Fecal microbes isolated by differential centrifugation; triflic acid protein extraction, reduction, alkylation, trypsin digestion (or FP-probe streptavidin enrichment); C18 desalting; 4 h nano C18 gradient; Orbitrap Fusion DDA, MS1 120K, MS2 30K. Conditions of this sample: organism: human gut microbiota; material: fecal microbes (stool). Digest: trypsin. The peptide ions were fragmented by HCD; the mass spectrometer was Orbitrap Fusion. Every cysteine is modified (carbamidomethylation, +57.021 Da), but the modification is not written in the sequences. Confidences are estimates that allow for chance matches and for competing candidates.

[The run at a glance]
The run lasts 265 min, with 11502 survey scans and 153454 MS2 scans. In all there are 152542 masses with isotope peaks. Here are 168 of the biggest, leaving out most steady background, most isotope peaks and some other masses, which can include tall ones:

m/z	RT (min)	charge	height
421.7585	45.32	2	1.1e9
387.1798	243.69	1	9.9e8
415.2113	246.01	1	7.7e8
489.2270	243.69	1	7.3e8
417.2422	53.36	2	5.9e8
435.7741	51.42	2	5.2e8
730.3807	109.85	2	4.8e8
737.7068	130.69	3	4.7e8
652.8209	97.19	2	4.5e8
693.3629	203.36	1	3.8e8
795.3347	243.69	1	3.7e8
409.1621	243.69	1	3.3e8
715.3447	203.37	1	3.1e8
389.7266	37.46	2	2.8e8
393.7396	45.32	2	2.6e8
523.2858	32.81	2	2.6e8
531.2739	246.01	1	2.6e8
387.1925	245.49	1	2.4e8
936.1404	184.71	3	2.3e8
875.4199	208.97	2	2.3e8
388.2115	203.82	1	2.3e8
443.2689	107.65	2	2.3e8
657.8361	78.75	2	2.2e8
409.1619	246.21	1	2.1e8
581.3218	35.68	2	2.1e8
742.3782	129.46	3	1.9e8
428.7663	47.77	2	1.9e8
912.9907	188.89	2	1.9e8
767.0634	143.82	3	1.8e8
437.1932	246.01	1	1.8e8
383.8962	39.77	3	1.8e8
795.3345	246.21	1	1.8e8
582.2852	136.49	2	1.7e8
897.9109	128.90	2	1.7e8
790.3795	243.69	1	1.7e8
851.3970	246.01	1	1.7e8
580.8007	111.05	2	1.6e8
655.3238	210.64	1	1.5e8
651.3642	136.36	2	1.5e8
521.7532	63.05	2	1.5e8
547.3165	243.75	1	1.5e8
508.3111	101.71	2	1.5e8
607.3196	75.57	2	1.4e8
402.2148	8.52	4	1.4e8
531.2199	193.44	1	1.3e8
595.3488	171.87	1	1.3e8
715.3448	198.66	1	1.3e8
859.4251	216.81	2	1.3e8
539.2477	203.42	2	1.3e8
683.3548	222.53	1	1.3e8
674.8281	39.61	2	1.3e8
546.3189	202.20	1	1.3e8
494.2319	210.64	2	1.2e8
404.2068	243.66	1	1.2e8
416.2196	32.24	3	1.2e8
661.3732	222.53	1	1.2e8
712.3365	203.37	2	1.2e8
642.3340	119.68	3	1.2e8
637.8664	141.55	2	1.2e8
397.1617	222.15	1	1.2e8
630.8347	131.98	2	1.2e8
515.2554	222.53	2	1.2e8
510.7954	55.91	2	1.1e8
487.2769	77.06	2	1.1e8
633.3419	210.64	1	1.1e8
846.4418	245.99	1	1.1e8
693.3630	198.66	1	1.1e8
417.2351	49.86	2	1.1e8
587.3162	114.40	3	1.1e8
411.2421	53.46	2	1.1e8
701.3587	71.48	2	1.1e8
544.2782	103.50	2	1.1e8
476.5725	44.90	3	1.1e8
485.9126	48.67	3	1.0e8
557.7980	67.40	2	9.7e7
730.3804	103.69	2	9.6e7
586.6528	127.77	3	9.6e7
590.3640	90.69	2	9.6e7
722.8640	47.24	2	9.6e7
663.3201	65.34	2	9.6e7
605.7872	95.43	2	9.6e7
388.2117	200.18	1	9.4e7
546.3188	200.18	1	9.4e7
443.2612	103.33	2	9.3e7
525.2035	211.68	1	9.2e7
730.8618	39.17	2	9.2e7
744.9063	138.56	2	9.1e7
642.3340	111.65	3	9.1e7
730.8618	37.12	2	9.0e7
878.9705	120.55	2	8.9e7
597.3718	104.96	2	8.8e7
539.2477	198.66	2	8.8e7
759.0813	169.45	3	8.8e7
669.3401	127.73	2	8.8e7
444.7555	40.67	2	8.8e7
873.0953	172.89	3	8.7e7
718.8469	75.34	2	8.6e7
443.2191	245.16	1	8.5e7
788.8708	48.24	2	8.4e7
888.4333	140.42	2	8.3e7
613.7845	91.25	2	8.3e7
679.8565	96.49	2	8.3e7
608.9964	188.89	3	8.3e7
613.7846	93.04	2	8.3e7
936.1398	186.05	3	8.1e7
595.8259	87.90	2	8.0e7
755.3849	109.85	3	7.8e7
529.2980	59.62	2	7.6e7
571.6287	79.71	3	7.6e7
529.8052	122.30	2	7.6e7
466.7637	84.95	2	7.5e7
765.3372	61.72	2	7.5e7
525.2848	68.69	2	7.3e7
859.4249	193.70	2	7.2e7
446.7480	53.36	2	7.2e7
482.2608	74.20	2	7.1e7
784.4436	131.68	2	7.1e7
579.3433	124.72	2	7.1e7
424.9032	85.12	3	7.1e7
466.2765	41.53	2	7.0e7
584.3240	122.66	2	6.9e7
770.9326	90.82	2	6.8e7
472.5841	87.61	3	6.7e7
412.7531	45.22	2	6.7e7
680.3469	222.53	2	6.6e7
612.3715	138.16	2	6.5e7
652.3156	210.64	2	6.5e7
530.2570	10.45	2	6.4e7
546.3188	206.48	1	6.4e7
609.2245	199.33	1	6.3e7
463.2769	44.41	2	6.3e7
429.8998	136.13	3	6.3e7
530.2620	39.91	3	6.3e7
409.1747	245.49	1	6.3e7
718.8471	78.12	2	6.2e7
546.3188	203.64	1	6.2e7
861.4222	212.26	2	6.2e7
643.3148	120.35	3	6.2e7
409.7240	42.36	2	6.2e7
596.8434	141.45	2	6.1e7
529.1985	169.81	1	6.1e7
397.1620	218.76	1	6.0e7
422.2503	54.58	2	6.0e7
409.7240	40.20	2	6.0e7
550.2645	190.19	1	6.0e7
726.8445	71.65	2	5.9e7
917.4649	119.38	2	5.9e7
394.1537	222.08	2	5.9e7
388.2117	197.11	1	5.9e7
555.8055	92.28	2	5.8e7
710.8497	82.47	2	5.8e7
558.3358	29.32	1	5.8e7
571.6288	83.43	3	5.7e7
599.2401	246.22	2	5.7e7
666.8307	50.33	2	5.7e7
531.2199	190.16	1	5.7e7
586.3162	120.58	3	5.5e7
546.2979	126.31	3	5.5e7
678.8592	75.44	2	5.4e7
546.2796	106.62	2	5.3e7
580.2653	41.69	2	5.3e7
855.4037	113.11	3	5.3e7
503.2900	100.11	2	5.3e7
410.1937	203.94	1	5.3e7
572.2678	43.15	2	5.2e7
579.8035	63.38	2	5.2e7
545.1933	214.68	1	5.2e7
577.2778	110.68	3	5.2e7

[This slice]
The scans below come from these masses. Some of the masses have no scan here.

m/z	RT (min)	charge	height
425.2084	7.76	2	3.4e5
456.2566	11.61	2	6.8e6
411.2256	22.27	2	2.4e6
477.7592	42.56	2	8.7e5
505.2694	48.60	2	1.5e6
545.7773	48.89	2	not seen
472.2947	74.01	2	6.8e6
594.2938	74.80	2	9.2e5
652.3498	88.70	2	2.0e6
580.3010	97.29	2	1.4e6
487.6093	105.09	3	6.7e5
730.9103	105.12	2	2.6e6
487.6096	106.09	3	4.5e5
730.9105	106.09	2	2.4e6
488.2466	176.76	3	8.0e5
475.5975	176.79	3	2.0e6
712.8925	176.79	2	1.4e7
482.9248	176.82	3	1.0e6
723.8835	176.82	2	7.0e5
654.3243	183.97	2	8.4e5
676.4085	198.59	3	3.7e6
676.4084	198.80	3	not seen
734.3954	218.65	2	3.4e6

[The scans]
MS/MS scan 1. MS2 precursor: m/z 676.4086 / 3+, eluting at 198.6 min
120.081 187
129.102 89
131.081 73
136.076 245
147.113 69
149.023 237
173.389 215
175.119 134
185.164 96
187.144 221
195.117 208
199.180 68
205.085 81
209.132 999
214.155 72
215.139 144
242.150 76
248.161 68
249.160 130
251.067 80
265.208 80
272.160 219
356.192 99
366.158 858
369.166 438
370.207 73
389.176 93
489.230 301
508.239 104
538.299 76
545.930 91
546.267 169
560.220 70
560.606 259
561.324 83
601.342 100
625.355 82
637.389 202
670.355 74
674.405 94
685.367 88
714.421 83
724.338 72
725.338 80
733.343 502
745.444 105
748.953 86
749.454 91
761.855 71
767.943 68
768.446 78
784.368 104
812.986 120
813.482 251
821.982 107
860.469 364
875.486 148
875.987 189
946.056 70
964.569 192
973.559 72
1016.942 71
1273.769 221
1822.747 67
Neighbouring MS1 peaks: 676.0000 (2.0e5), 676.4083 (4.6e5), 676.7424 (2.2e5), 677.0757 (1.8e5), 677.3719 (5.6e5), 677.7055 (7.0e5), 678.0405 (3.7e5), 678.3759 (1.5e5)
Peptide matches:
1. SALLQQLPLVHLLAQNIR 99%
Annotated peaks:
120.081 187 ?
129.102 89 ?
131.081 73 a(2)
136.076 245 ?
147.113 69 ?
149.023 237 ?
173.389 215 ?
175.119 134 y(1)
185.164 96 ?
187.144 221 ?
195.117 208 ?
199.180 68 ?
205.085 81 ?
209.132 999 ?
214.155 72 ?
215.139 144 ?
242.150 76 ?
248.161 68 ?
249.160 130 ?
251.067 80 ?
265.208 80 ?
272.160 219 b(3)
356.192 99 ?
366.158 858 ?
369.166 438 ?
370.207 73 ?
389.176 93 ?
489.230 301 ?
508.239 104 ?
538.299 76 ?
545.930 91 ?
546.267 169 ?
560.220 70 ?
560.606 259 ?
561.324 83 ?
601.342 100 y(5)
625.355 82 ?
637.389 202 y(11)^2
670.355 74 ?
674.405 94 ?
685.367 88 ?
714.421 83 y(6)
724.338 72 ?
725.338 80 ?
733.343 502 ?
745.444 105 ?
748.953 86 ?
749.454 91 b(14)^2
761.855 71 ?
767.943 68 ?
768.446 78 ?
784.368 104 ?
812.986 120 ?
813.482 251 b(15)^2
821.982 107 y(14)^2
860.469 364 ?
875.486 148 ?
875.987 189 ?
946.056 70 ?
964.569 192 b(9)
973.559 72 ?
1016.942 71 ?
1273.769 221 y(11)
1822.747 67 ?

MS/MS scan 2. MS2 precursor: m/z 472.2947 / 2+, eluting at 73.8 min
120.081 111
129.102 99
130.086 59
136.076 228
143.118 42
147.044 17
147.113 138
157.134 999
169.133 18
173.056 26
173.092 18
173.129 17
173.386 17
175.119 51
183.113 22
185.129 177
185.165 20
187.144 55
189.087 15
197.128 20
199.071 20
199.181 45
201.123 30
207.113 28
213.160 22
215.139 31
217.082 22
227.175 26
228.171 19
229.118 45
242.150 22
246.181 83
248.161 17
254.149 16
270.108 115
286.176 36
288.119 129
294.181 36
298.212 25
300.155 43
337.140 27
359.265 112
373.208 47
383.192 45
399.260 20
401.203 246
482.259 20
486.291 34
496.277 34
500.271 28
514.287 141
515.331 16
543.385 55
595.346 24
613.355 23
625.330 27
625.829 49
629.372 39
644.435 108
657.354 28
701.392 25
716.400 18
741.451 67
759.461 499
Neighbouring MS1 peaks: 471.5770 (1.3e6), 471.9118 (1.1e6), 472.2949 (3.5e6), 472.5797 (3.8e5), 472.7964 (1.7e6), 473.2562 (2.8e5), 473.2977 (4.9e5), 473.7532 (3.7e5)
Peptide matches:
1. AIDTAILVK 99%
Annotated peaks:
120.081 111 ?
129.102 99 y(1)-H2O
130.086 59 y(1)-NH3
136.076 228 ?
143.118 42 ?
147.044 17 ?
147.113 138 y(1)
157.134 999 a(2)
169.133 18 ?
173.056 26 ?
173.092 18 TA internal
173.129 17 ?
173.386 17 ?
175.119 51 ?
183.113 22 ?
185.129 177 b(2)
185.165 20 LV-CO internal
187.144 55 ?
189.087 15 DT-CO internal
197.128 20 ?
199.071 20 DT-H2O internal
199.181 45 IL-CO internal
201.123 30 ID-CO internal
207.113 28 ?
213.160 22 LV internal
215.139 31 ?
217.082 22 DT internal
227.175 26 IL internal
228.171 19 y(2)-H2O
229.118 45 ID internal
242.150 22 ?
246.181 83 y(2)
248.161 17 ?
254.149 16 ?
270.108 115 DTA-H2O internal
286.176 36 TAI internal
288.119 129 DTA internal
294.181 36 ?
298.212 25 AIL internal
300.155 43 b(3)
337.140 27 ?
359.265 112 y(3)
373.208 47 a(4)
383.192 45 b(4)-H2O
399.260 20 TAIL internal
401.203 246 b(4)
482.259 20 ?
486.291 34 ?
496.277 34 ?
500.271 28 ?
514.287 141 ?
515.331 16 ?
543.385 55 y(5)
595.346 24 ?
613.355 23 ?
625.330 27 ?
625.829 49 ?
629.372 39 ?
644.435 108 y(6)
657.354 28 ?
701.392 25 ?
716.400 18 ?
741.451 67 y(7)-H2O
759.461 499 y(7)

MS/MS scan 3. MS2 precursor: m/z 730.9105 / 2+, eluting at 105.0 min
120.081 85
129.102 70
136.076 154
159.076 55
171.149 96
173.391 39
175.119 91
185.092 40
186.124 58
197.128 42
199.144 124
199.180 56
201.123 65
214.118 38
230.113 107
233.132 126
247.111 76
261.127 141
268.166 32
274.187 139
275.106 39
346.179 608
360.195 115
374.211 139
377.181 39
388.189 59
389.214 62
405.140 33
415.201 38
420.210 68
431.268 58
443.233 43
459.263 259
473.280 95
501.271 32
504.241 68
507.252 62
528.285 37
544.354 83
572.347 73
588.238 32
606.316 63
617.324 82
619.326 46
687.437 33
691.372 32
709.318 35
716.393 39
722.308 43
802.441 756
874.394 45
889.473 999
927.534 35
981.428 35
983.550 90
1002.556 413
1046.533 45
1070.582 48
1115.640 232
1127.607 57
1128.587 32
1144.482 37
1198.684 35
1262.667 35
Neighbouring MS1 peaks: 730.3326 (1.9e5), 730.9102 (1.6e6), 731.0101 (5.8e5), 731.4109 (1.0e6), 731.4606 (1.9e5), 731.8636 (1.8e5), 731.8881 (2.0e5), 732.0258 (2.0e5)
Peptide matches:
1. VVM(+15.99)LLSPVVSTSGR 99%
Annotated peaks:
120.081 85 ?
129.102 70 ?
136.076 154 ?
159.076 55 ?
171.149 96 a(2)
173.391 39 ?
175.119 91 y(1)
185.092 40 SP internal
186.124 58 ?
197.128 42 PV internal
199.144 124 b(2)
199.180 56 ?
201.123 65 LS internal
214.118 38 ?
230.113 107 ?
233.132 126 M(+15.99)L-CO internal
247.111 76 VM(+15.99) internal
261.127 141 M(+15.99)L internal
268.166 32 ?
274.187 139 ?
275.106 39 ?
346.179 608 b(3)
360.195 115 VM(+15.99)L internal
374.211 139 M(+15.99)LL internal
377.181 39 ?
388.189 59 ?
389.214 62 ?
405.140 33 ?
415.201 38 ?
420.210 68 ?
431.268 58 a(4)
443.233 43 ?
459.263 259 b(4)
473.280 95 VM(+15.99)LL internal
501.271 32 ?
504.241 68 ?
507.252 62 y(5)
528.285 37 ?
544.354 83 a(5)
572.347 73 b(5)
588.238 32 ?
606.316 63 y(6)
617.324 82 ?
619.326 46 ?
687.437 33 ?
691.372 32 ?
709.318 35 ?
716.393 39 ?
722.308 43 ?
802.441 756 y(8)
874.394 45 ?
889.473 999 y(9)
927.534 35 ?
981.428 35 ?
983.550 90 ?
1002.556 413 y(10)
1046.533 45 ?
1070.582 48 ?
1115.640 232 y(11)
1127.607 57 ?
1128.587 32 ?
1144.482 37 ?
1198.684 35 y(12)-CH4SO
1262.667 35 y(12)
Another precursor seems to contribute: FGQGSGPIVLDDVR, 2+, precursor 730.38. Ions: 274.187 [y(2)] | 389.214 [y(3)] | 504.241 [y(4)] | 617.324 [y(5)] | 716.393 [y(6)] | 983.550 [y(9)] | 1070.582 [y(10)] | 1127.607 [y(11)]

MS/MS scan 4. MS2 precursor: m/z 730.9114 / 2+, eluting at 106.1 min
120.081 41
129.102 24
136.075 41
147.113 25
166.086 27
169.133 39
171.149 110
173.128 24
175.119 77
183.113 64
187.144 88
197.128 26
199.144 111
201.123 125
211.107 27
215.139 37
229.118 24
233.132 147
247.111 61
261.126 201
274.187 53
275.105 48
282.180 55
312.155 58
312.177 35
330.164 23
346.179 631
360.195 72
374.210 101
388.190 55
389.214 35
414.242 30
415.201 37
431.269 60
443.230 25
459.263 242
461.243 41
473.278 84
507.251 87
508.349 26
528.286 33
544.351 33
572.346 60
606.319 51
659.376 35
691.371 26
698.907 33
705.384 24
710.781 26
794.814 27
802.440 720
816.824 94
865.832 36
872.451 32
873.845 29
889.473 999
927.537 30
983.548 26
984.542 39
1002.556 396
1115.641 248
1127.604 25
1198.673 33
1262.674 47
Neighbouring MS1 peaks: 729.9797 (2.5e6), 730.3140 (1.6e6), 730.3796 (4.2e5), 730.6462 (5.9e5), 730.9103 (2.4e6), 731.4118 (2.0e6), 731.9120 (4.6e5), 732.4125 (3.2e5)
Same precursor as scan 3. The peaks in common include scan 3's y(1), y(5), y(6), y(8), y(9), y(10), y(11) and y(12).
Peptide matches:
1. VVM(+15.99)LLSPVVSTSGR 99%
Annotated peaks:
120.081 41 ?
129.102 24 ?
136.075 41 ?
147.113 25 ?
166.086 27 ?
169.133 39 PV-CO internal
171.149 110 a(2)
173.128 24 LS-CO internal
175.119 77 y(1)
183.113 64 LS-H2O internal
187.144 88 ?
197.128 26 PV internal
199.144 111 b(2)
201.123 125 LS internal
211.107 27 ?
215.139 37 ?
229.118 24 ?
233.132 147 M(+15.99)L-CO internal
247.111 61 VM(+15.99) internal
261.126 201 M(+15.99)L internal
274.187 53 ?
275.105 48 ?
282.180 55 b(3)-CH4SO
312.155 58 ?
312.177 35 ?
330.164 23 ?
346.179 631 b(3)
360.195 72 VM(+15.99)L internal
374.210 101 M(+15.99)LL internal
388.190 55 ?
389.214 35 ?
414.242 30 ?
415.201 37 ?
431.269 60 a(4)
443.230 25 ?
459.263 242 b(4)
461.243 41 M(+15.99)LLS internal
473.278 84 VM(+15.99)LL internal
507.251 87 y(5)
508.349 26 b(5)-CH4SO
528.286 33 ?
544.351 33 a(5)
572.346 60 b(5)
606.319 51 y(6)
659.376 35 b(6)
691.371 26 ?
698.907 33 precursor-CH4SO^2
705.384 24 y(7)
710.781 26 ?
794.814 27 ?
802.440 720 y(8)
816.824 94 ?
865.832 36 ?
872.451 32 y(9)-NH3
873.845 29 ?
889.473 999 y(9)
927.537 30 ?
983.548 26 ?
984.542 39 y(10)-H2O
1002.556 396 y(10)
1115.641 248 y(11)
1127.604 25 ?
1198.673 33 y(12)-CH4SO
1262.674 47 y(12)

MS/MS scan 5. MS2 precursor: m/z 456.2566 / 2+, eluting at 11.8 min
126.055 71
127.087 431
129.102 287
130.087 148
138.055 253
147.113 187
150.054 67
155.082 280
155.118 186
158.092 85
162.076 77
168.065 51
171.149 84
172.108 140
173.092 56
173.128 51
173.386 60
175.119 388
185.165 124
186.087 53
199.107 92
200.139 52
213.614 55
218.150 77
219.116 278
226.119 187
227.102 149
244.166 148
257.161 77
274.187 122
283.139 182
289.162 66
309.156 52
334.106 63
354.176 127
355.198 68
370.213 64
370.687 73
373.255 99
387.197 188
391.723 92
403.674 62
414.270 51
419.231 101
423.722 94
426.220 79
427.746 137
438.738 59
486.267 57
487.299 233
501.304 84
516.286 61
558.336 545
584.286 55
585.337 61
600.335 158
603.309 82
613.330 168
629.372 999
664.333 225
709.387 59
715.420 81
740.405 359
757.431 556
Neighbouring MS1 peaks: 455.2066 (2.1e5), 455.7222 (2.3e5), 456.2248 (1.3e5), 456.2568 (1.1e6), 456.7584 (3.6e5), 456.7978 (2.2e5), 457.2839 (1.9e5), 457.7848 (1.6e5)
Peptide matches:
1. GPQAANVVR 99%
Annotated peaks:
126.055 71 ?
127.087 431 a(2)
129.102 287 ?
130.087 148 ?
138.055 253 ?
147.113 187 ?
150.054 67 ?
155.082 280 b(2)
155.118 186 ?
158.092 85 y(1)-NH3
162.076 77 ?
168.065 51 ?
171.149 84 ?
172.108 140 ?
173.092 56 ?
173.128 51 ?
173.386 60 ?
175.119 388 y(1)
185.165 124 ?
186.087 53 AN internal
199.107 92 ?
200.139 52 ?
213.614 55 ?
218.150 77 ?
219.116 278 ?
226.119 187 PQ internal
227.102 149 ?
244.166 148 ?
257.161 77 y(2)-NH3
274.187 122 y(2)
283.139 182 b(3)
289.162 66 ?
309.156 52 ?
334.106 63 ?
354.176 127 b(4)
355.198 68 ?
370.213 64 ?
370.687 73 ?
373.255 99 y(3)
387.197 188 ?
391.723 92 ?
403.674 62 ?
414.270 51 ?
419.231 101 y(8)-NH3^2
423.722 94 ?
426.220 79 ?
427.746 137 y(8)^2
438.738 59 ?
486.267 57 ?
487.299 233 y(4)
501.304 84 ?
516.286 61 ?
558.336 545 y(5)
584.286 55 ?
585.337 61 ?
600.335 158 ?
603.309 82 ?
613.330 168 ?
629.372 999 y(6)
664.333 225 ?
709.387 59 ?
715.420 81 ?
740.405 359 y(7)-NH3
757.431 556 y(7)

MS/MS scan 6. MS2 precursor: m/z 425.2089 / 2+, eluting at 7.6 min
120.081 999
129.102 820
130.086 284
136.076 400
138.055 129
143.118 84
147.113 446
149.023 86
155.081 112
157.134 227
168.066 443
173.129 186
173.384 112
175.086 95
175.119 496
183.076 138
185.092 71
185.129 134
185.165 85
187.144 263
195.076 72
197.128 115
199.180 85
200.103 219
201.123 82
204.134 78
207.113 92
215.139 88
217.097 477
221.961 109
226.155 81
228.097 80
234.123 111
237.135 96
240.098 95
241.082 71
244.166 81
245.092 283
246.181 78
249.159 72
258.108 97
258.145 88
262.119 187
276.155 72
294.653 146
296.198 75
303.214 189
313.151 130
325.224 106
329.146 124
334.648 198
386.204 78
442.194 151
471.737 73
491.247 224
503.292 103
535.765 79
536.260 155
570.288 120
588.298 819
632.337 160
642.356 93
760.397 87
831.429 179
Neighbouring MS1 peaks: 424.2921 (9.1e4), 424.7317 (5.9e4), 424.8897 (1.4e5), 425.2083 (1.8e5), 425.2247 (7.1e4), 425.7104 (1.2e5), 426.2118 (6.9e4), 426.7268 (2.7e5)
Peptide matches:
1. FNPSQEK 90%
Annotated peaks:
120.081 999 Imm-F
129.102 820 y(1)-H2O
130.086 284 y(1)-NH3
136.076 400 ?
138.055 129 ?
143.118 84 ?
147.113 446 y(1)
149.023 86 ?
155.081 112 ?
157.134 227 ?
168.066 443 ?
173.129 186 ?
173.384 112 ?
175.086 95 ?
175.119 496 ?
183.076 138 ?
185.092 71 ?
185.129 134 ?
185.165 85 ?
187.144 263 ?
195.076 72 ?
197.128 115 ?
199.180 85 ?
200.103 219 ?
201.123 82 ?
204.134 78 ?
207.113 92 ?
215.139 88 ?
217.097 477 ?
221.961 109 ?
226.155 81 ?
228.097 80 ?
234.123 111 a(2)
237.135 96 ?
240.098 95 ?
241.082 71 ?
244.166 81 ?
245.092 283 b(2)-NH3
246.181 78 ?
249.159 72 ?
258.108 97 ?
258.145 88 y(2)-H2O
262.119 187 b(2)
276.155 72 y(2)
294.653 146 y(5)^2
296.198 75 ?
303.214 189 ?
313.151 130 PSQ internal
325.224 106 ?
329.146 124 ?
334.648 198 ?
386.204 78 y(3)-H2O
442.194 151 PSQE internal
471.737 73 ?
491.247 224 y(4)
503.292 103 ?
535.765 79 ?
536.260 155 ?
570.288 120 y(5)-H2O
588.298 819 y(5)
632.337 160 ?
642.356 93 ?
760.397 87 ?
831.429 179 ?

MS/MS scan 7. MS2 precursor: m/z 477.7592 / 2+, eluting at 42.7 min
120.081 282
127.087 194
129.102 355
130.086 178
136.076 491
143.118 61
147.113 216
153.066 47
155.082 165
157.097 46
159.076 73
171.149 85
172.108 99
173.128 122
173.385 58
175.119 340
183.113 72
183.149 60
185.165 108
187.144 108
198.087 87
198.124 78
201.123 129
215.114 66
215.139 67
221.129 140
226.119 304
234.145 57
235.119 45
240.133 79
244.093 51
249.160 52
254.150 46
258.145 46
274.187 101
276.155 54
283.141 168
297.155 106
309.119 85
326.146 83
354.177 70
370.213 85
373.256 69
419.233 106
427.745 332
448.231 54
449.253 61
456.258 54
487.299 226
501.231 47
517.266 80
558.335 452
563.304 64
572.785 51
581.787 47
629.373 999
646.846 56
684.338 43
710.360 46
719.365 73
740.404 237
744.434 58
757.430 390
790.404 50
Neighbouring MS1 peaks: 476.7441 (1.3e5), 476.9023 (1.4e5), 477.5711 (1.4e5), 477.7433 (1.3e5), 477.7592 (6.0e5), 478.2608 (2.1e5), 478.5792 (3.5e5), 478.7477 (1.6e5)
Relative to scan 5, the neutral mass is about 43.01 Da heavier. Recurring here: that scan's y(1), y(2), y(3), y(4), y(5), y(6), y(7) and y(8)^2. Moved by the same mass: scan 5's b(2) to 198.087, b(3) to 326.146.
Peptide matches:
1. (+43.01)-GPQAANVVR 85%
Annotated peaks:
120.081 282 ?
127.087 194 ?
129.102 355 ?
130.086 178 ?
136.076 491 ?
143.118 61 ?
147.113 216 ?
153.066 47 ?
155.082 165 ?
157.097 46 ?
159.076 73 ?
171.149 85 ?
172.108 99 ?
173.128 122 ?
173.385 58 ?
175.119 340 y(1)
183.113 72 ?
183.149 60 ?
185.165 108 ?
187.144 108 ?
198.087 87 b(2)
198.124 78 PQ-CO internal
201.123 129 ?
215.114 66 ?
215.139 67 ?
221.129 140 ?
226.119 304 PQ internal
234.145 57 ?
235.119 45 ?
240.133 79 ?
244.093 51 ?
249.160 52 ?
254.150 46 ?
258.145 46 ?
274.187 101 y(2)
276.155 54 ?
283.141 168 ?
297.155 106 PQA internal
309.119 85 b(3)-NH3
326.146 83 b(3)
354.177 70 ?
370.213 85 ?
373.256 69 y(3)
419.233 106 y(8)-NH3^2
427.745 332 y(8)^2
448.231 54 ?
449.253 61 ?
456.258 54 ?
487.299 226 y(4)
501.231 47 ?
517.266 80 ?
558.335 452 y(5)
563.304 64 ?
572.785 51 ?
581.787 47 ?
629.373 999 y(6)
646.846 56 ?
684.338 43 ?
710.360 46 ?
719.365 73 ?
740.404 237 y(7)-NH3
744.434 58 ?
757.430 390 y(7)
790.404 50 ?

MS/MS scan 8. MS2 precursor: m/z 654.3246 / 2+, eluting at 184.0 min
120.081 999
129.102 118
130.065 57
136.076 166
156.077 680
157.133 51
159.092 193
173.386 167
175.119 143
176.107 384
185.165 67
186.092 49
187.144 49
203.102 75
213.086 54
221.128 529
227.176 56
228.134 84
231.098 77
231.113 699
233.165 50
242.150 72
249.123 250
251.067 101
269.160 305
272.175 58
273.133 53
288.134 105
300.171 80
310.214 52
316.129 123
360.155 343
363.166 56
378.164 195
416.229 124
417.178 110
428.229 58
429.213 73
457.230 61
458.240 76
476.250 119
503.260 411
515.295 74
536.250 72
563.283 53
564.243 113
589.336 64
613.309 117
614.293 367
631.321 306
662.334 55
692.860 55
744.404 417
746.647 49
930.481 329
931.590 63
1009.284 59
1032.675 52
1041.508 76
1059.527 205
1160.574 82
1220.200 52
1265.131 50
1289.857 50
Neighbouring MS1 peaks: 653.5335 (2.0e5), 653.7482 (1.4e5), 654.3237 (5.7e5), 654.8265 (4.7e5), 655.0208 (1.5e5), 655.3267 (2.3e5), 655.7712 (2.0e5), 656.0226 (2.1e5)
Peptide matches:
1. FTEWIQSFLH 99%
Annotated peaks:
120.081 999 Imm-F
129.102 118 ?
130.065 57 ?
136.076 166 ?
156.077 680 y(1)
157.133 51 ?
159.092 193 Imm-W
173.386 167 ?
175.119 143 ?
176.107 384 ?
185.165 67 ?
186.092 49 ?
187.144 49 ?
203.102 75 TE-CO internal
213.086 54 TE-H2O internal
221.128 529 a(2)
227.176 56 ?
228.134 84 ?
231.098 77 TE internal
231.113 699 b(2)-H2O
233.165 50 ?
242.150 72 IQ internal
249.123 250 b(2)
251.067 101 ?
269.160 305 y(2)
272.175 58 WI-CO internal
273.133 53 ?
288.134 105 EW-CO internal
300.171 80 WI internal
310.214 52 ?
316.129 123 EW internal
360.155 343 b(3)-H2O
363.166 56 QSF internal
378.164 195 b(3)
416.229 124 y(3)
417.178 110 TEW internal
428.229 58 WIQ internal
429.213 73 EWI internal
457.230 61 y(7)-NH3^2
458.240 76 ?
476.250 119 IQSF internal
503.260 411 y(4)
515.295 74 ?
536.250 72 a(4)
563.283 53 ?
564.243 113 b(4)
589.336 64 ?
613.309 117 y(5)-H2O
614.293 367 y(5)-NH3
631.321 306 y(5)
662.334 55 ?
692.860 55 ?
744.404 417 y(6)
746.647 49 ?
930.481 329 y(7)
931.590 63 ?
1009.284 59 ?
1032.675 52 ?
1041.508 76 y(8)-H2O
1059.527 205 y(8)
1160.574 82 y(9)
1220.200 52 ?
1265.131 50 ?
1289.857 50 ?

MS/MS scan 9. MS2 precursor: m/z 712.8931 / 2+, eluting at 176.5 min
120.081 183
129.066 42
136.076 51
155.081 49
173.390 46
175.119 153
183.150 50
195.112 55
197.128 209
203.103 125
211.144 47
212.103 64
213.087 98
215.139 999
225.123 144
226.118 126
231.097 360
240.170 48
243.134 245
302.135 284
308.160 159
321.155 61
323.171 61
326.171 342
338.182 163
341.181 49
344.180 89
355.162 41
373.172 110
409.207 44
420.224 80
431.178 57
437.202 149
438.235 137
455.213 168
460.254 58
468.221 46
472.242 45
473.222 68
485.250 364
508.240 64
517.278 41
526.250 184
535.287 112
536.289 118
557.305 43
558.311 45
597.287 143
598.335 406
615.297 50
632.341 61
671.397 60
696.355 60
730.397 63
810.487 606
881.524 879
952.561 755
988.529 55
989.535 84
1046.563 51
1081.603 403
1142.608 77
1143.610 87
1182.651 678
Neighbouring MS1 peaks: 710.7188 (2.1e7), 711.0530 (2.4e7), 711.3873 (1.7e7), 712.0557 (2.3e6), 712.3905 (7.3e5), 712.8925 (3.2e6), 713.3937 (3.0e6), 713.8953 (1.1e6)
Peptide matches:
1. EITEAAVLLFYR 99%
Annotated peaks:
120.081 183 Imm-F
129.066 42 ?
136.076 51 Imm-Y
155.081 49 ?
173.390 46 ?
175.119 153 y(1)
183.150 50 ?
195.112 55 ?
197.128 209 ?
203.103 125 TE-CO internal
211.144 47 ?
212.103 64 ?
213.087 98 TE-H2O internal
215.139 999 a(2)
225.123 144 b(2)-H2O
226.118 126 ?
231.097 360 TE internal
240.170 48 ?
243.134 245 b(2)
302.135 284 TEA internal
308.160 159 ?
321.155 61 y(2)-NH3
323.171 61 ?
326.171 342 b(3)-H2O
338.182 163 y(2)
341.181 49 ?
344.180 89 b(3)
355.162 41 ?
373.172 110 TEAA internal
409.207 44 ?
420.224 80 ?
431.178 57 ?
437.202 149 ?
438.235 137 ?
455.213 168 b(4)-H2O
460.254 58 ?
468.221 46 y(3)-NH3
472.242 45 ?
473.222 68 b(4)
485.250 364 y(3)
508.240 64 ?
517.278 41 ?
526.250 184 b(5)-H2O
535.287 112 ?
536.289 118 ?
557.305 43 ?
558.311 45 ?
597.287 143 b(6)-H2O
598.335 406 y(4)
615.297 50 b(6)
632.341 61 ?
671.397 60 ?
696.355 60 b(7)-H2O
730.397 63 ?
810.487 606 y(6)
881.524 879 y(7)
952.561 755 y(8)
988.529 55 ?
989.535 84 ?
1046.563 51 ?
1081.603 403 y(9)
1142.608 77 ?
1143.610 87 ?
1182.651 678 y(10)

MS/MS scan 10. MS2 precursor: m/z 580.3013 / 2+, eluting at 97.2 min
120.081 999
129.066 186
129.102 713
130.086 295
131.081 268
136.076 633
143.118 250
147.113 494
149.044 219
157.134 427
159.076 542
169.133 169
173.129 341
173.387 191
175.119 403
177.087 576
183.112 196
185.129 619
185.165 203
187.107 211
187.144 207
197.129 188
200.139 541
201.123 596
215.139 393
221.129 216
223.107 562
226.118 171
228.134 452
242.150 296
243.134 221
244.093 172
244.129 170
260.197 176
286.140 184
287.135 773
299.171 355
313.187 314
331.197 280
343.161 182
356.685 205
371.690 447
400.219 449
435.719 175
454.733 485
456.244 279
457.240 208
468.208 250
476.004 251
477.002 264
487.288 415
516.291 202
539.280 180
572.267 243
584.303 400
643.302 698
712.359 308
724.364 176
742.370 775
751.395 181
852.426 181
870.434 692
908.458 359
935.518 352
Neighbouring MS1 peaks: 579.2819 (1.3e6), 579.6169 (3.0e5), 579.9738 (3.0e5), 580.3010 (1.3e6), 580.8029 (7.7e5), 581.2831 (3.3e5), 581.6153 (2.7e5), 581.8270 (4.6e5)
Peptide matches:
1. SAQLGDAVQLAS 99%
Annotated peaks:
120.081 999 ?
129.066 186 ?
129.102 713 ?
130.086 295 ?
131.081 268 a(2)
136.076 633 ?
143.118 250 ?
147.113 494 ?
149.044 219 ?
157.134 427 ?
159.076 542 b(2)
169.133 169 ?
173.129 341 ?
173.387 191 ?
175.119 403 ?
177.087 576 y(2)
183.112 196 ?
185.129 619 ?
185.165 203 ?
187.107 211 ?
187.144 207 ?
197.129 188 ?
200.139 541 ?
201.123 596 ?
215.139 393 ?
221.129 216 ?
223.107 562 ?
226.118 171 ?
228.134 452 ?
242.150 296 ?
243.134 221 ?
244.093 172 GDA internal
244.129 170 ?
260.197 176 ?
286.140 184 LGD internal
287.135 773 b(3)
299.171 355 QLG internal
313.187 314 AQL internal
331.197 280 ?
343.161 182 GDAV internal
356.685 205 ?
371.690 447 ?
400.219 449 b(4)
435.719 175 ?
454.733 485 ?
456.244 279 ?
457.240 208 b(5)
468.208 250 ?
476.004 251 ?
477.002 264 ?
487.288 415 ?
516.291 202 ?
539.280 180 ?
572.267 243 b(6)
584.303 400 ?
643.302 698 b(7)
712.359 308 ?
724.364 176 b(8)-H2O
742.370 775 b(8)
751.395 181 ?
852.426 181 b(9)-H2O
870.434 692 b(9)
908.458 359 ?
935.518 352 ?

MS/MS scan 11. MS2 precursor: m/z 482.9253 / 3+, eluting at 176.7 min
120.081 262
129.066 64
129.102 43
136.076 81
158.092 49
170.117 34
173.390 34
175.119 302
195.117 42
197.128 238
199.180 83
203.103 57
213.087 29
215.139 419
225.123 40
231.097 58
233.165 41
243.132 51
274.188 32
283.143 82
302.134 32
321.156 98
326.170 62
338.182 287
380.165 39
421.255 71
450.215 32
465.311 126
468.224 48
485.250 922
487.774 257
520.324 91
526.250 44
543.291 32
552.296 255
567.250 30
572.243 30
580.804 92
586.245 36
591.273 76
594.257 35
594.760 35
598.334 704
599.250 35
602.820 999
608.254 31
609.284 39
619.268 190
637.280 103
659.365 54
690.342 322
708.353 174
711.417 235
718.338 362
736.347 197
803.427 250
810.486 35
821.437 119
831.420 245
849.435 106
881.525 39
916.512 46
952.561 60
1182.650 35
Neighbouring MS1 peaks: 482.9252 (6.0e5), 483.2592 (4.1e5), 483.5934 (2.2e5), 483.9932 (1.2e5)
Compared with scan 9, this peptide measures about 21.98 Da heavier. Recurring here: that scan's b(2), y(1), y(2), y(3), y(4), y(6), y(7) and y(8). Shifted by that mass: that scan's b(6) to 637.280.
Peptide matches:
1. EITEAAVLLFYR with a sodium ion in place of a proton (+21.982 Da) (unlocalised) 90%
Annotated peaks:
120.081 262 Imm-F
129.066 64 ?
129.102 43 ?
136.076 81 Imm-Y
158.092 49 y(1)-NH3
170.117 34 ?
173.390 34 ?
175.119 302 y(1)
195.117 42 ?
197.128 238 ?
199.180 83 ?
203.103 57 ?
213.087 29 ?
215.139 419 a(2)
225.123 40 b(2)-H2O
231.097 58 ?
233.165 41 ?
243.132 51 b(2)
274.188 32 ?
283.143 82 ?
302.134 32 ?
321.156 98 y(2)-NH3
326.170 62 b(3)-H2O
338.182 287 y(2)
380.165 39 ?
421.255 71 ?
450.215 32 ?
465.311 126 ?
468.224 48 y(3)-NH3
485.250 922 y(3)
487.774 257 ?
520.324 91 ?
526.250 44 ?
543.291 32 y(9)-H2O^2
552.296 255 y(9)^2
567.250 30 ?
572.243 30 ?
580.804 92 ?
586.245 36 ?
591.273 76 ?
594.257 35 ?
594.760 35 ?
598.334 704 y(4)
599.250 35 ?
602.820 999 y(10)^2
608.254 31 ?
609.284 39 a(6)
619.268 190 b(6)-H2O
637.280 103 b(6)
659.365 54 y(11)^2
690.342 322 ?
708.353 174 a(7)
711.417 235 y(5)
718.338 362 b(7)-H2O
736.347 197 b(7)
803.427 250 ?
810.486 35 y(6)
821.437 119 a(8)
831.420 245 b(8)-H2O
849.435 106 b(8)
881.525 39 y(7)
916.512 46 ?
952.561 60 y(8)
1182.650 35 ?

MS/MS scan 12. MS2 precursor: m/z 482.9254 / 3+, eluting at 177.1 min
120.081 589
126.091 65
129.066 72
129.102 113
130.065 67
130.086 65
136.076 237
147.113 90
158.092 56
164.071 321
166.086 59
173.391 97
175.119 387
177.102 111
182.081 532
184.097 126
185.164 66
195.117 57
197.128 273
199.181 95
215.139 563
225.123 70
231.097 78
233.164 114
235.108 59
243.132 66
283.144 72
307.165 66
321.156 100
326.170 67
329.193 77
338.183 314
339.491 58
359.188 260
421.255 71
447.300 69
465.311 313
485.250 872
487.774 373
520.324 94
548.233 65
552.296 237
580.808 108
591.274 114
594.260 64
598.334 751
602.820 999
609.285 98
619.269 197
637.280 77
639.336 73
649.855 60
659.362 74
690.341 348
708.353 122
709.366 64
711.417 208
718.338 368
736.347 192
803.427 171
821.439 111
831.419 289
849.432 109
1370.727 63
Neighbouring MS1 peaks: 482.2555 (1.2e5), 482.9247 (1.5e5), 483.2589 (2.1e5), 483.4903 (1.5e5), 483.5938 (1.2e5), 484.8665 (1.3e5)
Same precursor as scan 11 and at about the same time. Recurring here: scan 11's y(1), y(2), y(3), y(4), y(5), y(9)^2, y(10)^2 and y(11)^2.
Peptide matches:
1. EITEAAVLLFYR, carrying a sodium ion in place of a proton (+21.982 Da) at an undetermined site 90%
Annotated peaks:
120.081 589 Imm-F
126.091 65 ?
129.066 72 ?
129.102 113 ?
130.065 67 ?
130.086 65 ?
136.076 237 Imm-Y
147.113 90 ?
158.092 56 y(1)-NH3
164.071 321 ?
166.086 59 ?
173.391 97 ?
175.119 387 y(1)
177.102 111 ?
182.081 532 ?
184.097 126 ?
185.164 66 ?
195.117 57 ?
197.128 273 ?
199.181 95 ?
215.139 563 a(2)
225.123 70 b(2)-H2O
231.097 78 ?
233.164 114 ?
235.108 59 ?
243.132 66 b(2)
283.144 72 ?
307.165 66 ?
321.156 100 y(2)-NH3
326.170 67 b(3)-H2O
329.193 77 ?
338.183 314 y(2)
339.491 58 ?
359.188 260 ?
421.255 71 ?
447.300 69 ?
465.311 313 ?
485.250 872 y(3)
487.774 373 ?
520.324 94 ?
548.233 65 b(5)-H2O
552.296 237 y(9)^2
580.808 108 ?
591.274 114 ?
594.260 64 ?
598.334 751 y(4)
602.820 999 y(10)^2
609.285 98 a(6)
619.269 197 b(6)-H2O
637.280 77 b(6)
639.336 73 ?
649.855 60 ?
659.362 74 y(11)^2
690.341 348 ?
708.353 122 a(7)
709.366 64 ?
711.417 208 y(5)
718.338 368 b(7)-H2O
736.347 192 b(7)
803.427 171 ?
821.439 111 a(8)
831.419 289 b(8)-H2O
849.432 109 b(8)
1370.727 63 ?

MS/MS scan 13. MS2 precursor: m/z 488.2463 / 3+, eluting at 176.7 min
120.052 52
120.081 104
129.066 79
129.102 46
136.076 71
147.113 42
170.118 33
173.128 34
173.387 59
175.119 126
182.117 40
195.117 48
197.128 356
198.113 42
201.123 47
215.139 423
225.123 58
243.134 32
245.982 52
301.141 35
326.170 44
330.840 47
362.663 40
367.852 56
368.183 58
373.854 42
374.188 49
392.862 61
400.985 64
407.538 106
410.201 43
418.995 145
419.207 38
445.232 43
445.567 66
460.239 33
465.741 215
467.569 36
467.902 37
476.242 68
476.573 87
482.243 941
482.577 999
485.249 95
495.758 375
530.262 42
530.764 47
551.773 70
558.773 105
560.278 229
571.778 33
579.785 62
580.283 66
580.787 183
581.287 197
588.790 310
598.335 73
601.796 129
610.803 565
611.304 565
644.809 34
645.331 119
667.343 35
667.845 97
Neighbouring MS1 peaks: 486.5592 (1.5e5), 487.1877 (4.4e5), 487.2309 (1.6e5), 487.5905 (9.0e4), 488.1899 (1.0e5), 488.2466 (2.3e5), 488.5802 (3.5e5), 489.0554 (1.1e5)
Peptide matches: unknown

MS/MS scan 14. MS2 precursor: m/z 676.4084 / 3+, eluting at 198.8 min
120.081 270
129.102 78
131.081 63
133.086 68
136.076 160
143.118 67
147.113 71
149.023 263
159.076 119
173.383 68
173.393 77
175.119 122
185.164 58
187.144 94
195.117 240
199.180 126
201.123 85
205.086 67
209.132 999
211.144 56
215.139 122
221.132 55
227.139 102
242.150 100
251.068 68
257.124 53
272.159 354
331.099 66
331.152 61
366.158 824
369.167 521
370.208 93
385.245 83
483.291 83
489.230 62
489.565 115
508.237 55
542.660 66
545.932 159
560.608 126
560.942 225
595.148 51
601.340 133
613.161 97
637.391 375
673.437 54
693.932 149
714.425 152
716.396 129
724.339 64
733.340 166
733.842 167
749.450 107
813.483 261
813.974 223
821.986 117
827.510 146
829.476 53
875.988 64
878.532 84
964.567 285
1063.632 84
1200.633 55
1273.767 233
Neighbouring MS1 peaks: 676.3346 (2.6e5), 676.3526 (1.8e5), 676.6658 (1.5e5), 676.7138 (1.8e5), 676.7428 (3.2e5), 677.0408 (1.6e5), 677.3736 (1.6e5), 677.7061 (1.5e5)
The same precursor as scan 1 and at about the same time. Shared peaks include scan 1's b(14)^2, b(15)^2, y(1), y(5), y(6), y(11), y(11)^2 and y(14)^2.
Peptide matches:
1. SALLQQLPLVHLLAQNIR 99%
Annotated peaks:
120.081 270 ?
129.102 78 ?
131.081 63 a(2)
133.086 68 ?
136.076 160 ?
143.118 67 ?
147.113 71 ?
149.023 263 ?
159.076 119 b(2)
173.383 68 ?
173.393 77 ?
175.119 122 y(1)
185.164 58 ?
187.144 94 ?
195.117 240 ?
199.180 126 ?
201.123 85 ?
205.086 67 ?
209.132 999 ?
211.144 56 ?
215.139 122 ?
221.132 55 ?
227.139 102 ?
242.150 100 ?
251.068 68 ?
257.124 53 ?
272.159 354 b(3)
331.099 66 ?
331.152 61 ?
366.158 824 ?
369.167 521 ?
370.208 93 LQQ internal
385.245 83 b(4)
483.291 83 LLQQ internal
489.230 62 ?
489.565 115 ?
508.237 55 ?
542.660 66 ?
545.932 159 ?
560.608 126 ?
560.942 225 ?
595.148 51 ?
601.340 133 y(5)
613.161 97 ?
637.391 375 y(11)^2
673.437 54 PLVHLL internal
693.932 149 y(12)^2
714.425 152 y(6)
716.396 129 ?
724.339 64 ?
733.340 166 ?
733.842 167 ?
749.450 107 b(14)^2
813.483 261 b(15)^2
813.974 223 ?
821.986 117 y(14)^2
827.510 146 y(7)
829.476 53 ?
875.988 64 ?
878.532 84 y(15)^2
964.567 285 b(9)
1063.632 84 b(10)
1200.633 55 ?
1273.767 233 y(11)

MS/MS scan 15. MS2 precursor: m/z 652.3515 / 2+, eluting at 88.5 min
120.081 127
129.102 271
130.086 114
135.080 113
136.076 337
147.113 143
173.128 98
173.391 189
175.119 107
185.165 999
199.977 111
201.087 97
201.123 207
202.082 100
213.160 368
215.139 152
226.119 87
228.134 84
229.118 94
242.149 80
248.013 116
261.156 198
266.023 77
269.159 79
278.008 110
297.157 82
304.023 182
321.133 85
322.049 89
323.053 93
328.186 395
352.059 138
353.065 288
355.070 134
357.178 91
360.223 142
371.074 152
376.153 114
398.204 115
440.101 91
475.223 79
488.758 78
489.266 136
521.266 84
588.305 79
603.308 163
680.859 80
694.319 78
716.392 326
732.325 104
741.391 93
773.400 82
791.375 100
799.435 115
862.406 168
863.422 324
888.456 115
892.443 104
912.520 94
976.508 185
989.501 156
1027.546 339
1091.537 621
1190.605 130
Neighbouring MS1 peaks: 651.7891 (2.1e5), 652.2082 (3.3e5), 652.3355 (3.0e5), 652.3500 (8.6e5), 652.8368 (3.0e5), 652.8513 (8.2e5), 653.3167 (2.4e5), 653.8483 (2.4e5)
Peptide matches:
1. IVDLM(+15.99)LNEVNK 99%
Annotated peaks:
120.081 127 ?
129.102 271 y(1)-H2O
130.086 114 y(1)-NH3
135.080 113 ?
136.076 337 ?
147.113 143 y(1)
173.128 98 ?
173.391 189 ?
175.119 107 ?
185.165 999 a(2)
199.977 111 ?
201.087 97 ?
201.123 207 DL-CO internal
202.082 100 ?
213.160 368 b(2)
215.139 152 ?
226.119 87 ?
228.134 84 LN internal
229.118 94 DL internal
242.149 80 ?
248.013 116 ?
261.156 198 y(2)
266.023 77 ?
269.159 79 ?
278.008 110 ?
297.157 82 ?
304.023 182 ?
321.133 85 ?
322.049 89 ?
323.053 93 ?
328.186 395 b(3)
352.059 138 ?
353.065 288 ?
355.070 134 ?
357.178 91 LNE internal
360.223 142 y(3)
371.074 152 ?
376.153 114 DLM(+15.99) internal
398.204 115 ?
440.101 91 ?
475.223 79 VDLM(+15.99) internal
488.758 78 y(8)^2
489.266 136 y(4)
521.266 84 ?
588.305 79 b(5)
603.308 163 y(5)
680.859 80 ?
694.319 78 ?
716.392 326 y(6)
732.325 104 ?
741.391 93 ?
773.400 82 ?
791.375 100 ?
799.435 115 ?
862.406 168 ?
863.422 324 y(7)
888.456 115 ?
892.443 104 ?
912.520 94 ?
976.508 185 y(8)
989.501 156 ?
1027.546 339 y(9)-CH4SO
1091.537 621 y(9)
1190.605 130 y(10)

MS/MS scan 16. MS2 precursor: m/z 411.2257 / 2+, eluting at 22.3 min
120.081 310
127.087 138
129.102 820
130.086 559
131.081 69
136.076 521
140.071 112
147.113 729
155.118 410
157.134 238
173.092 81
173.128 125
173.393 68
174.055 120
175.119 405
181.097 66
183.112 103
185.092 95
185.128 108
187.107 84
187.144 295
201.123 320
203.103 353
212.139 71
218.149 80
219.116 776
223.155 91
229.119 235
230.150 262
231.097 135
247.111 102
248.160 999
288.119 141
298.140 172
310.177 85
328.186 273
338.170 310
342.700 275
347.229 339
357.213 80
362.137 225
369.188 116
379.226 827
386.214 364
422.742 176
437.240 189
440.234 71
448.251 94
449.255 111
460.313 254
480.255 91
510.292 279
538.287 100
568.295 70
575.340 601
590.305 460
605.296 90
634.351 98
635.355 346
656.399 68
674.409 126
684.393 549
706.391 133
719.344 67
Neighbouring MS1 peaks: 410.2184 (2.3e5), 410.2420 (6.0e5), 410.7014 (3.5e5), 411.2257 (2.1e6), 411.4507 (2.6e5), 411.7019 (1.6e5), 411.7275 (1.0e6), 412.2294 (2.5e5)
Peptide matches:
1. M(+15.99)VDLVTK 98%
Annotated peaks:
120.081 310 ?
127.087 138 ?
129.102 820 y(1)-H2O
130.086 559 y(1)-NH3
131.081 69 ?
136.076 521 ?
140.071 112 ?
147.113 729 y(1)
155.118 410 ?
157.134 238 ?
173.092 81 ?
173.128 125 ?
173.393 68 ?
174.055 120 ?
175.119 405 ?
181.097 66 ?
183.112 103 b(2)-CH4SO
185.092 95 ?
185.128 108 ?
187.107 84 ?
187.144 295 ?
201.123 320 ?
203.103 353 ?
212.139 71 ?
218.149 80 ?
219.116 776 a(2)
223.155 91 ?
229.119 235 ?
230.150 262 y(2)-H2O
231.097 135 ?
247.111 102 b(2)
248.160 999 y(2)
288.119 141 ?
298.140 172 b(3)-CH4SO
310.177 85 ?
328.186 273 VDL internal
338.170 310 ?
342.700 275 ?
347.229 339 y(3)
357.213 80 ?
362.137 225 b(3)
369.188 116 ?
379.226 827 precursor-CH4SO^2
386.214 364 ?
422.742 176 ?
437.240 189 ?
440.234 71 ?
448.251 94 ?
449.255 111 ?
460.313 254 y(4)
480.255 91 ?
510.292 279 b(5)-CH4SO
538.287 100 ?
568.295 70 ?
575.340 601 y(5)
590.305 460 ?
605.296 90 ?
634.351 98 ?
635.355 346 ?
656.399 68 y(6)-H2O
674.409 126 y(6)
684.393 549 ?
706.391 133 ?
719.344 67 ?

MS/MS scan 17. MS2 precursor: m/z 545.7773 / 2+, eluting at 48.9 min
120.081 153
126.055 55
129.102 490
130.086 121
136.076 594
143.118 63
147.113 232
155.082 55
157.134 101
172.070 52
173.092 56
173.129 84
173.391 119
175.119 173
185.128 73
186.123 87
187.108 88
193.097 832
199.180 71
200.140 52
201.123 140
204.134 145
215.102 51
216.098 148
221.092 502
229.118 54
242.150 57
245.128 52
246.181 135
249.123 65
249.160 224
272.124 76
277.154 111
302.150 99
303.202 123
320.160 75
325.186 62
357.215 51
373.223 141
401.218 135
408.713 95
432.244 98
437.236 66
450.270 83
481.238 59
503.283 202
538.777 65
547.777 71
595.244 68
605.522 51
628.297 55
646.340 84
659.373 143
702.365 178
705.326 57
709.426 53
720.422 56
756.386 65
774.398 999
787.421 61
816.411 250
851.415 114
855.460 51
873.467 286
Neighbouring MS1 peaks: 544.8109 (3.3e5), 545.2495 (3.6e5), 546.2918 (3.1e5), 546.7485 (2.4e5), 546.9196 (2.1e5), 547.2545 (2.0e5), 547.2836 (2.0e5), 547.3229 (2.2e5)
Peptide matches: not identified

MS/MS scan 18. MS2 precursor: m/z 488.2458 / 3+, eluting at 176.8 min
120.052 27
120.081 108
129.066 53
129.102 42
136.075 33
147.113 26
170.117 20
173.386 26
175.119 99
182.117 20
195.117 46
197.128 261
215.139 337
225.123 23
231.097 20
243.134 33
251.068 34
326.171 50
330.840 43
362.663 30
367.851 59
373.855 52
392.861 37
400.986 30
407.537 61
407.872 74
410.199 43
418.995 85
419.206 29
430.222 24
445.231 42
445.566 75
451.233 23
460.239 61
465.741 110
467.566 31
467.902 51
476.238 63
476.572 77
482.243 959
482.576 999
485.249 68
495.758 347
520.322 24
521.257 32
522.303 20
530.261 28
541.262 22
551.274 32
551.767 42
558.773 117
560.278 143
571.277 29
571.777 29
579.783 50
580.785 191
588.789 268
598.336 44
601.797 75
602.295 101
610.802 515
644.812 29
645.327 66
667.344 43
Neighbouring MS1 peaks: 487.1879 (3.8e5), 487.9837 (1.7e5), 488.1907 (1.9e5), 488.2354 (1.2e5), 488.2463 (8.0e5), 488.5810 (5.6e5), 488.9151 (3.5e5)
Peptide matches: not identified

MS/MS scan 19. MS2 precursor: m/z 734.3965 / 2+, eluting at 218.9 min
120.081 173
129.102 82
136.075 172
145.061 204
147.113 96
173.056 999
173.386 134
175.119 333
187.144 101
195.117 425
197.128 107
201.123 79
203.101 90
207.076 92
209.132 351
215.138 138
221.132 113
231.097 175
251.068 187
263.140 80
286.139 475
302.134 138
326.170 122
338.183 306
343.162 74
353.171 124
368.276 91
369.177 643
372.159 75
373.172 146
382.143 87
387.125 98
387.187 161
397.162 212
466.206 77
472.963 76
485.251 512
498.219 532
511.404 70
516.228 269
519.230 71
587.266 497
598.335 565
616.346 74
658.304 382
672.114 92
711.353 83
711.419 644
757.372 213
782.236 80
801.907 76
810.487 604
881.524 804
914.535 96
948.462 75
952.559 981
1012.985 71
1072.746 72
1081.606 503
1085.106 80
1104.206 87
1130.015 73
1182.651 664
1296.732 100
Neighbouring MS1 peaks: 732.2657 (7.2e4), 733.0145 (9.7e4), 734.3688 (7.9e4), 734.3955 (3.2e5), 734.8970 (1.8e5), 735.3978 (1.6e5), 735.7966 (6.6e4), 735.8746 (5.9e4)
Relative to scan 9, the neutral mass is about 43.01 Da heavier. Shared peaks include scan 9's y(2), y(3), y(4), y(6), y(7), y(8), y(9) and y(10). Shifted by that mass: that scan's b(2) to 286.139, b(3) to 387.187, b(4) to 516.228, b(6) to 658.304.
Peptide matches:
1. (+43.01)-EITEAAVLLFYR 90%
Annotated peaks:
120.081 173 Imm-F
129.102 82 ?
136.075 172 Imm-Y
145.061 204 a(1)
147.113 96 ?
173.056 999 b(1)
173.386 134 ?
175.119 333 y(1)
187.144 101 IT-CO internal
195.117 425 ?
197.128 107 IT-H2O internal
201.123 79 ?
203.101 90 TE-CO internal
207.076 92 ?
209.132 351 ?
215.138 138 IT internal
221.132 113 ?
231.097 175 TE internal
251.068 187 ?
263.140 80 ?
286.139 475 b(2)
302.134 138 TEA internal
326.170 122 ?
338.183 306 y(2)
343.162 74 ?
353.171 124 ?
368.276 91 ?
369.177 643 b(3)-H2O
372.159 75 ?
373.172 146 TEAA internal
382.143 87 ?
387.125 98 ?
387.187 161 b(3)
397.162 212 ?
466.206 77 ?
472.963 76 ?
485.251 512 y(3)
498.219 532 b(4)-H2O
511.404 70 ?
516.228 269 b(4)
519.230 71 ?
587.266 497 b(5)
598.335 565 y(4)
616.346 74 ?
658.304 382 b(6)
672.114 92 ?
711.353 83 ?
711.419 644 y(5)
757.372 213 b(7)
782.236 80 ?
801.907 76 ?
810.487 604 y(6)
881.524 804 y(7)
914.535 96 ?
948.462 75 ?
952.559 981 y(8)
1012.985 71 ?
1072.746 72 ?
1081.606 503 y(9)
1085.106 80 ?
1104.206 87 ?
1130.015 73 ?
1182.651 664 y(10)
1296.732 100 ?

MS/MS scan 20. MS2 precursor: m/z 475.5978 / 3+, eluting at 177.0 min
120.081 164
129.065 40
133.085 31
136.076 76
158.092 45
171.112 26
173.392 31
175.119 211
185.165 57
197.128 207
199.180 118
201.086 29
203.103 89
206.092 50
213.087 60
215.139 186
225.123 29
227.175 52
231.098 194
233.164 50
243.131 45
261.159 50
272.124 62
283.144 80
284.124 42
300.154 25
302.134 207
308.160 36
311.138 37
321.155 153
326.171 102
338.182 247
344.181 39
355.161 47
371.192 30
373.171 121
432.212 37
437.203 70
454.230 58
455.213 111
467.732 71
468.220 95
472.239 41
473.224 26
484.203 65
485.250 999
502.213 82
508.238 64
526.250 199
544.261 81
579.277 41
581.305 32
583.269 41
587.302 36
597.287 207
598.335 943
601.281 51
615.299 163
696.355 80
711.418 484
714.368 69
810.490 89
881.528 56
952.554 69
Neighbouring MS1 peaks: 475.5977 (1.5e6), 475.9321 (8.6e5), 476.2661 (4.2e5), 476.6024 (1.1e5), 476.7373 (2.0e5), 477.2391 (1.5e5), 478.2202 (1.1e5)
The same neutral mass as scan 9, in a different charge state. Shared peaks include that scan's b(6), y(1), y(2), y(3), y(4), y(6), y(7) and y(8).
Peptide matches:
1. EITEAAVLLFYR 99%
Annotated peaks:
120.081 164 Imm-F
129.065 40 ?
133.085 31 ?
136.076 76 Imm-Y
158.092 45 y(1)-NH3
171.112 26 AV internal
173.392 31 ?
175.119 211 y(1)
185.165 57 ?
197.128 207 ?
199.180 118 LL-CO internal
201.086 29 EA internal
203.103 89 TE-CO internal
206.092 50 ?
213.087 60 TE-H2O internal
215.139 186 a(2)
225.123 29 b(2)-H2O
227.175 52 LL internal
231.098 194 TE internal
233.164 50 LF-CO internal
243.131 45 b(2)
261.159 50 LF internal
272.124 62 EAA internal
283.144 80 FY-CO internal
284.124 42 TEA-H2O internal
300.154 25 ?
302.134 207 TEA internal
308.160 36 ?
311.138 37 FY internal
321.155 153 y(2)-NH3
326.171 102 b(3)-H2O
338.182 247 y(2)
344.181 39 b(3)
355.161 47 ?
371.192 30 EAAV internal
373.171 121 TEAA internal
432.212 37 ?
437.203 70 ?
454.230 58 ?
455.213 111 b(4)-H2O
467.732 71 ?
468.220 95 y(3)-NH3
472.239 41 ?
473.224 26 b(4)
484.203 65 ?
485.250 999 y(3)
502.213 82 ?
508.238 64 ?
526.250 199 b(5)-H2O
544.261 81 b(5)
579.277 41 ?
581.305 32 y(4)-NH3
583.269 41 ?
587.302 36 a(6)
597.287 207 b(6)-H2O
598.335 943 y(4)
601.281 51 ?
615.299 163 b(6)
696.355 80 b(7)-H2O
711.418 484 y(5)
714.368 69 b(7)
810.490 89 y(6)
881.528 56 y(7)
952.554 69 y(8)

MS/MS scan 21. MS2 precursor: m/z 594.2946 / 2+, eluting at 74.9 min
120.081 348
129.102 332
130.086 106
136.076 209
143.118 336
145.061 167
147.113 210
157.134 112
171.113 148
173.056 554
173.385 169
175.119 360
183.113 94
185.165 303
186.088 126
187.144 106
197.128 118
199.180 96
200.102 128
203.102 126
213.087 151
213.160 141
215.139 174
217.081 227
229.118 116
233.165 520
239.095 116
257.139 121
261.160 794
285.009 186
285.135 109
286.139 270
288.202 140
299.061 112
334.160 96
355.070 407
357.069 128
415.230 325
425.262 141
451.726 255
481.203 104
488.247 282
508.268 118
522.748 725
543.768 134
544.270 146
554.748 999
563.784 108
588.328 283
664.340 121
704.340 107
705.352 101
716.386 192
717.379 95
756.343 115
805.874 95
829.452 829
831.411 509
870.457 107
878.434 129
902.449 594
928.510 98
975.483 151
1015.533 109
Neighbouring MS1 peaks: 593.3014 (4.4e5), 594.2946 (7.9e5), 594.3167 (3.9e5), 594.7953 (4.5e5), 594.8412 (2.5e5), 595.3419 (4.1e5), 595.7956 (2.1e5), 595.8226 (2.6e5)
Peptide matches:
1. (+43.01)-EIADQYHIR 90%
Annotated peaks:
120.081 348 ?
129.102 332 ?
130.086 106 ?
136.076 209 Imm-Y
143.118 336 ?
145.061 167 a(1)
147.113 210 ?
157.134 112 ?
171.113 148 ?
173.056 554 b(1)
173.385 169 ?
175.119 360 y(1)
183.113 94 ?
185.165 303 ?
186.088 126 ?
187.144 106 ?
197.128 118 ?
199.180 96 ?
200.102 128 ?
203.102 126 ?
213.087 151 ?
213.160 141 ?
215.139 174 ?
217.081 227 ?
229.118 116 ?
233.165 520 ?
239.095 116 ?
257.139 121 ?
261.160 794 ?
285.009 186 ?
285.135 109 ?
286.139 270 b(2)
288.202 140 y(2)
299.061 112 ?
334.160 96 ?
355.070 407 ?
357.069 128 ?
415.230 325 ?
425.262 141 y(3)
451.726 255 y(7)^2
481.203 104 ?
488.247 282 ?
508.268 118 y(8)^2
522.748 725 ?
543.768 134 ?
544.270 146 ?
554.748 999 ?
563.784 108 ?
588.328 283 y(4)
664.340 121 ?
704.340 107 ?
705.352 101 ?
716.386 192 y(5)
717.379 95 ?
756.343 115 ?
805.874 95 ?
829.452 829 ?
831.411 509 y(6)
870.457 107 ?
878.434 129 ?
902.449 594 y(7)
928.510 98 ?
975.483 151 ?
1015.533 109 y(8)

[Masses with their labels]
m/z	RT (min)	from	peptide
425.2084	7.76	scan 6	FNPSQEK
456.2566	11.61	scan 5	GPQAANVVR
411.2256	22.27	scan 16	M(+15.99)VDLVTK
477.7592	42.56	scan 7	(+43.01)-GPQAANVVR
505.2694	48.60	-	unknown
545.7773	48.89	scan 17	unknown
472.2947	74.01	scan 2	AIDTAILVK
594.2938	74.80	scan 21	(+43.01)-EIADQYHIR
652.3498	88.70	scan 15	IVDLM(+15.99)LNEVNK
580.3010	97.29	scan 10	SAQLGDAVQLAS
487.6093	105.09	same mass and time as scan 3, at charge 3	VVM(+15.99)LLSPVVSTSGR
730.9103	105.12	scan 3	VVM(+15.99)LLSPVVSTSGR
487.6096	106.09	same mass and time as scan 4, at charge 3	VVM(+15.99)LLSPVVSTSGR
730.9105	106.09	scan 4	VVM(+15.99)LLSPVVSTSGR
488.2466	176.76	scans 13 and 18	unknown
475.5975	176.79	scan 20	EITEAAVLLFYR
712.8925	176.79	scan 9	EITEAAVLLFYR
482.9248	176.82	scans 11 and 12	EITEAAVLLFYR plus a sodium ion in place of a proton (+21.982 Da), site not determined
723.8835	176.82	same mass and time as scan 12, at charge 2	EITEAAVLLFYR, carrying a sodium ion in place of a proton (+21.982 Da) at an undetermined site
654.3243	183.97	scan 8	FTEWIQSFLH
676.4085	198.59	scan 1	SALLQQLPLVHLLAQNIR
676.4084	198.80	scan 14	SALLQQLPLVHLLAQNIR
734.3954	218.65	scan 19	(+43.01)-EITEAAVLLFYR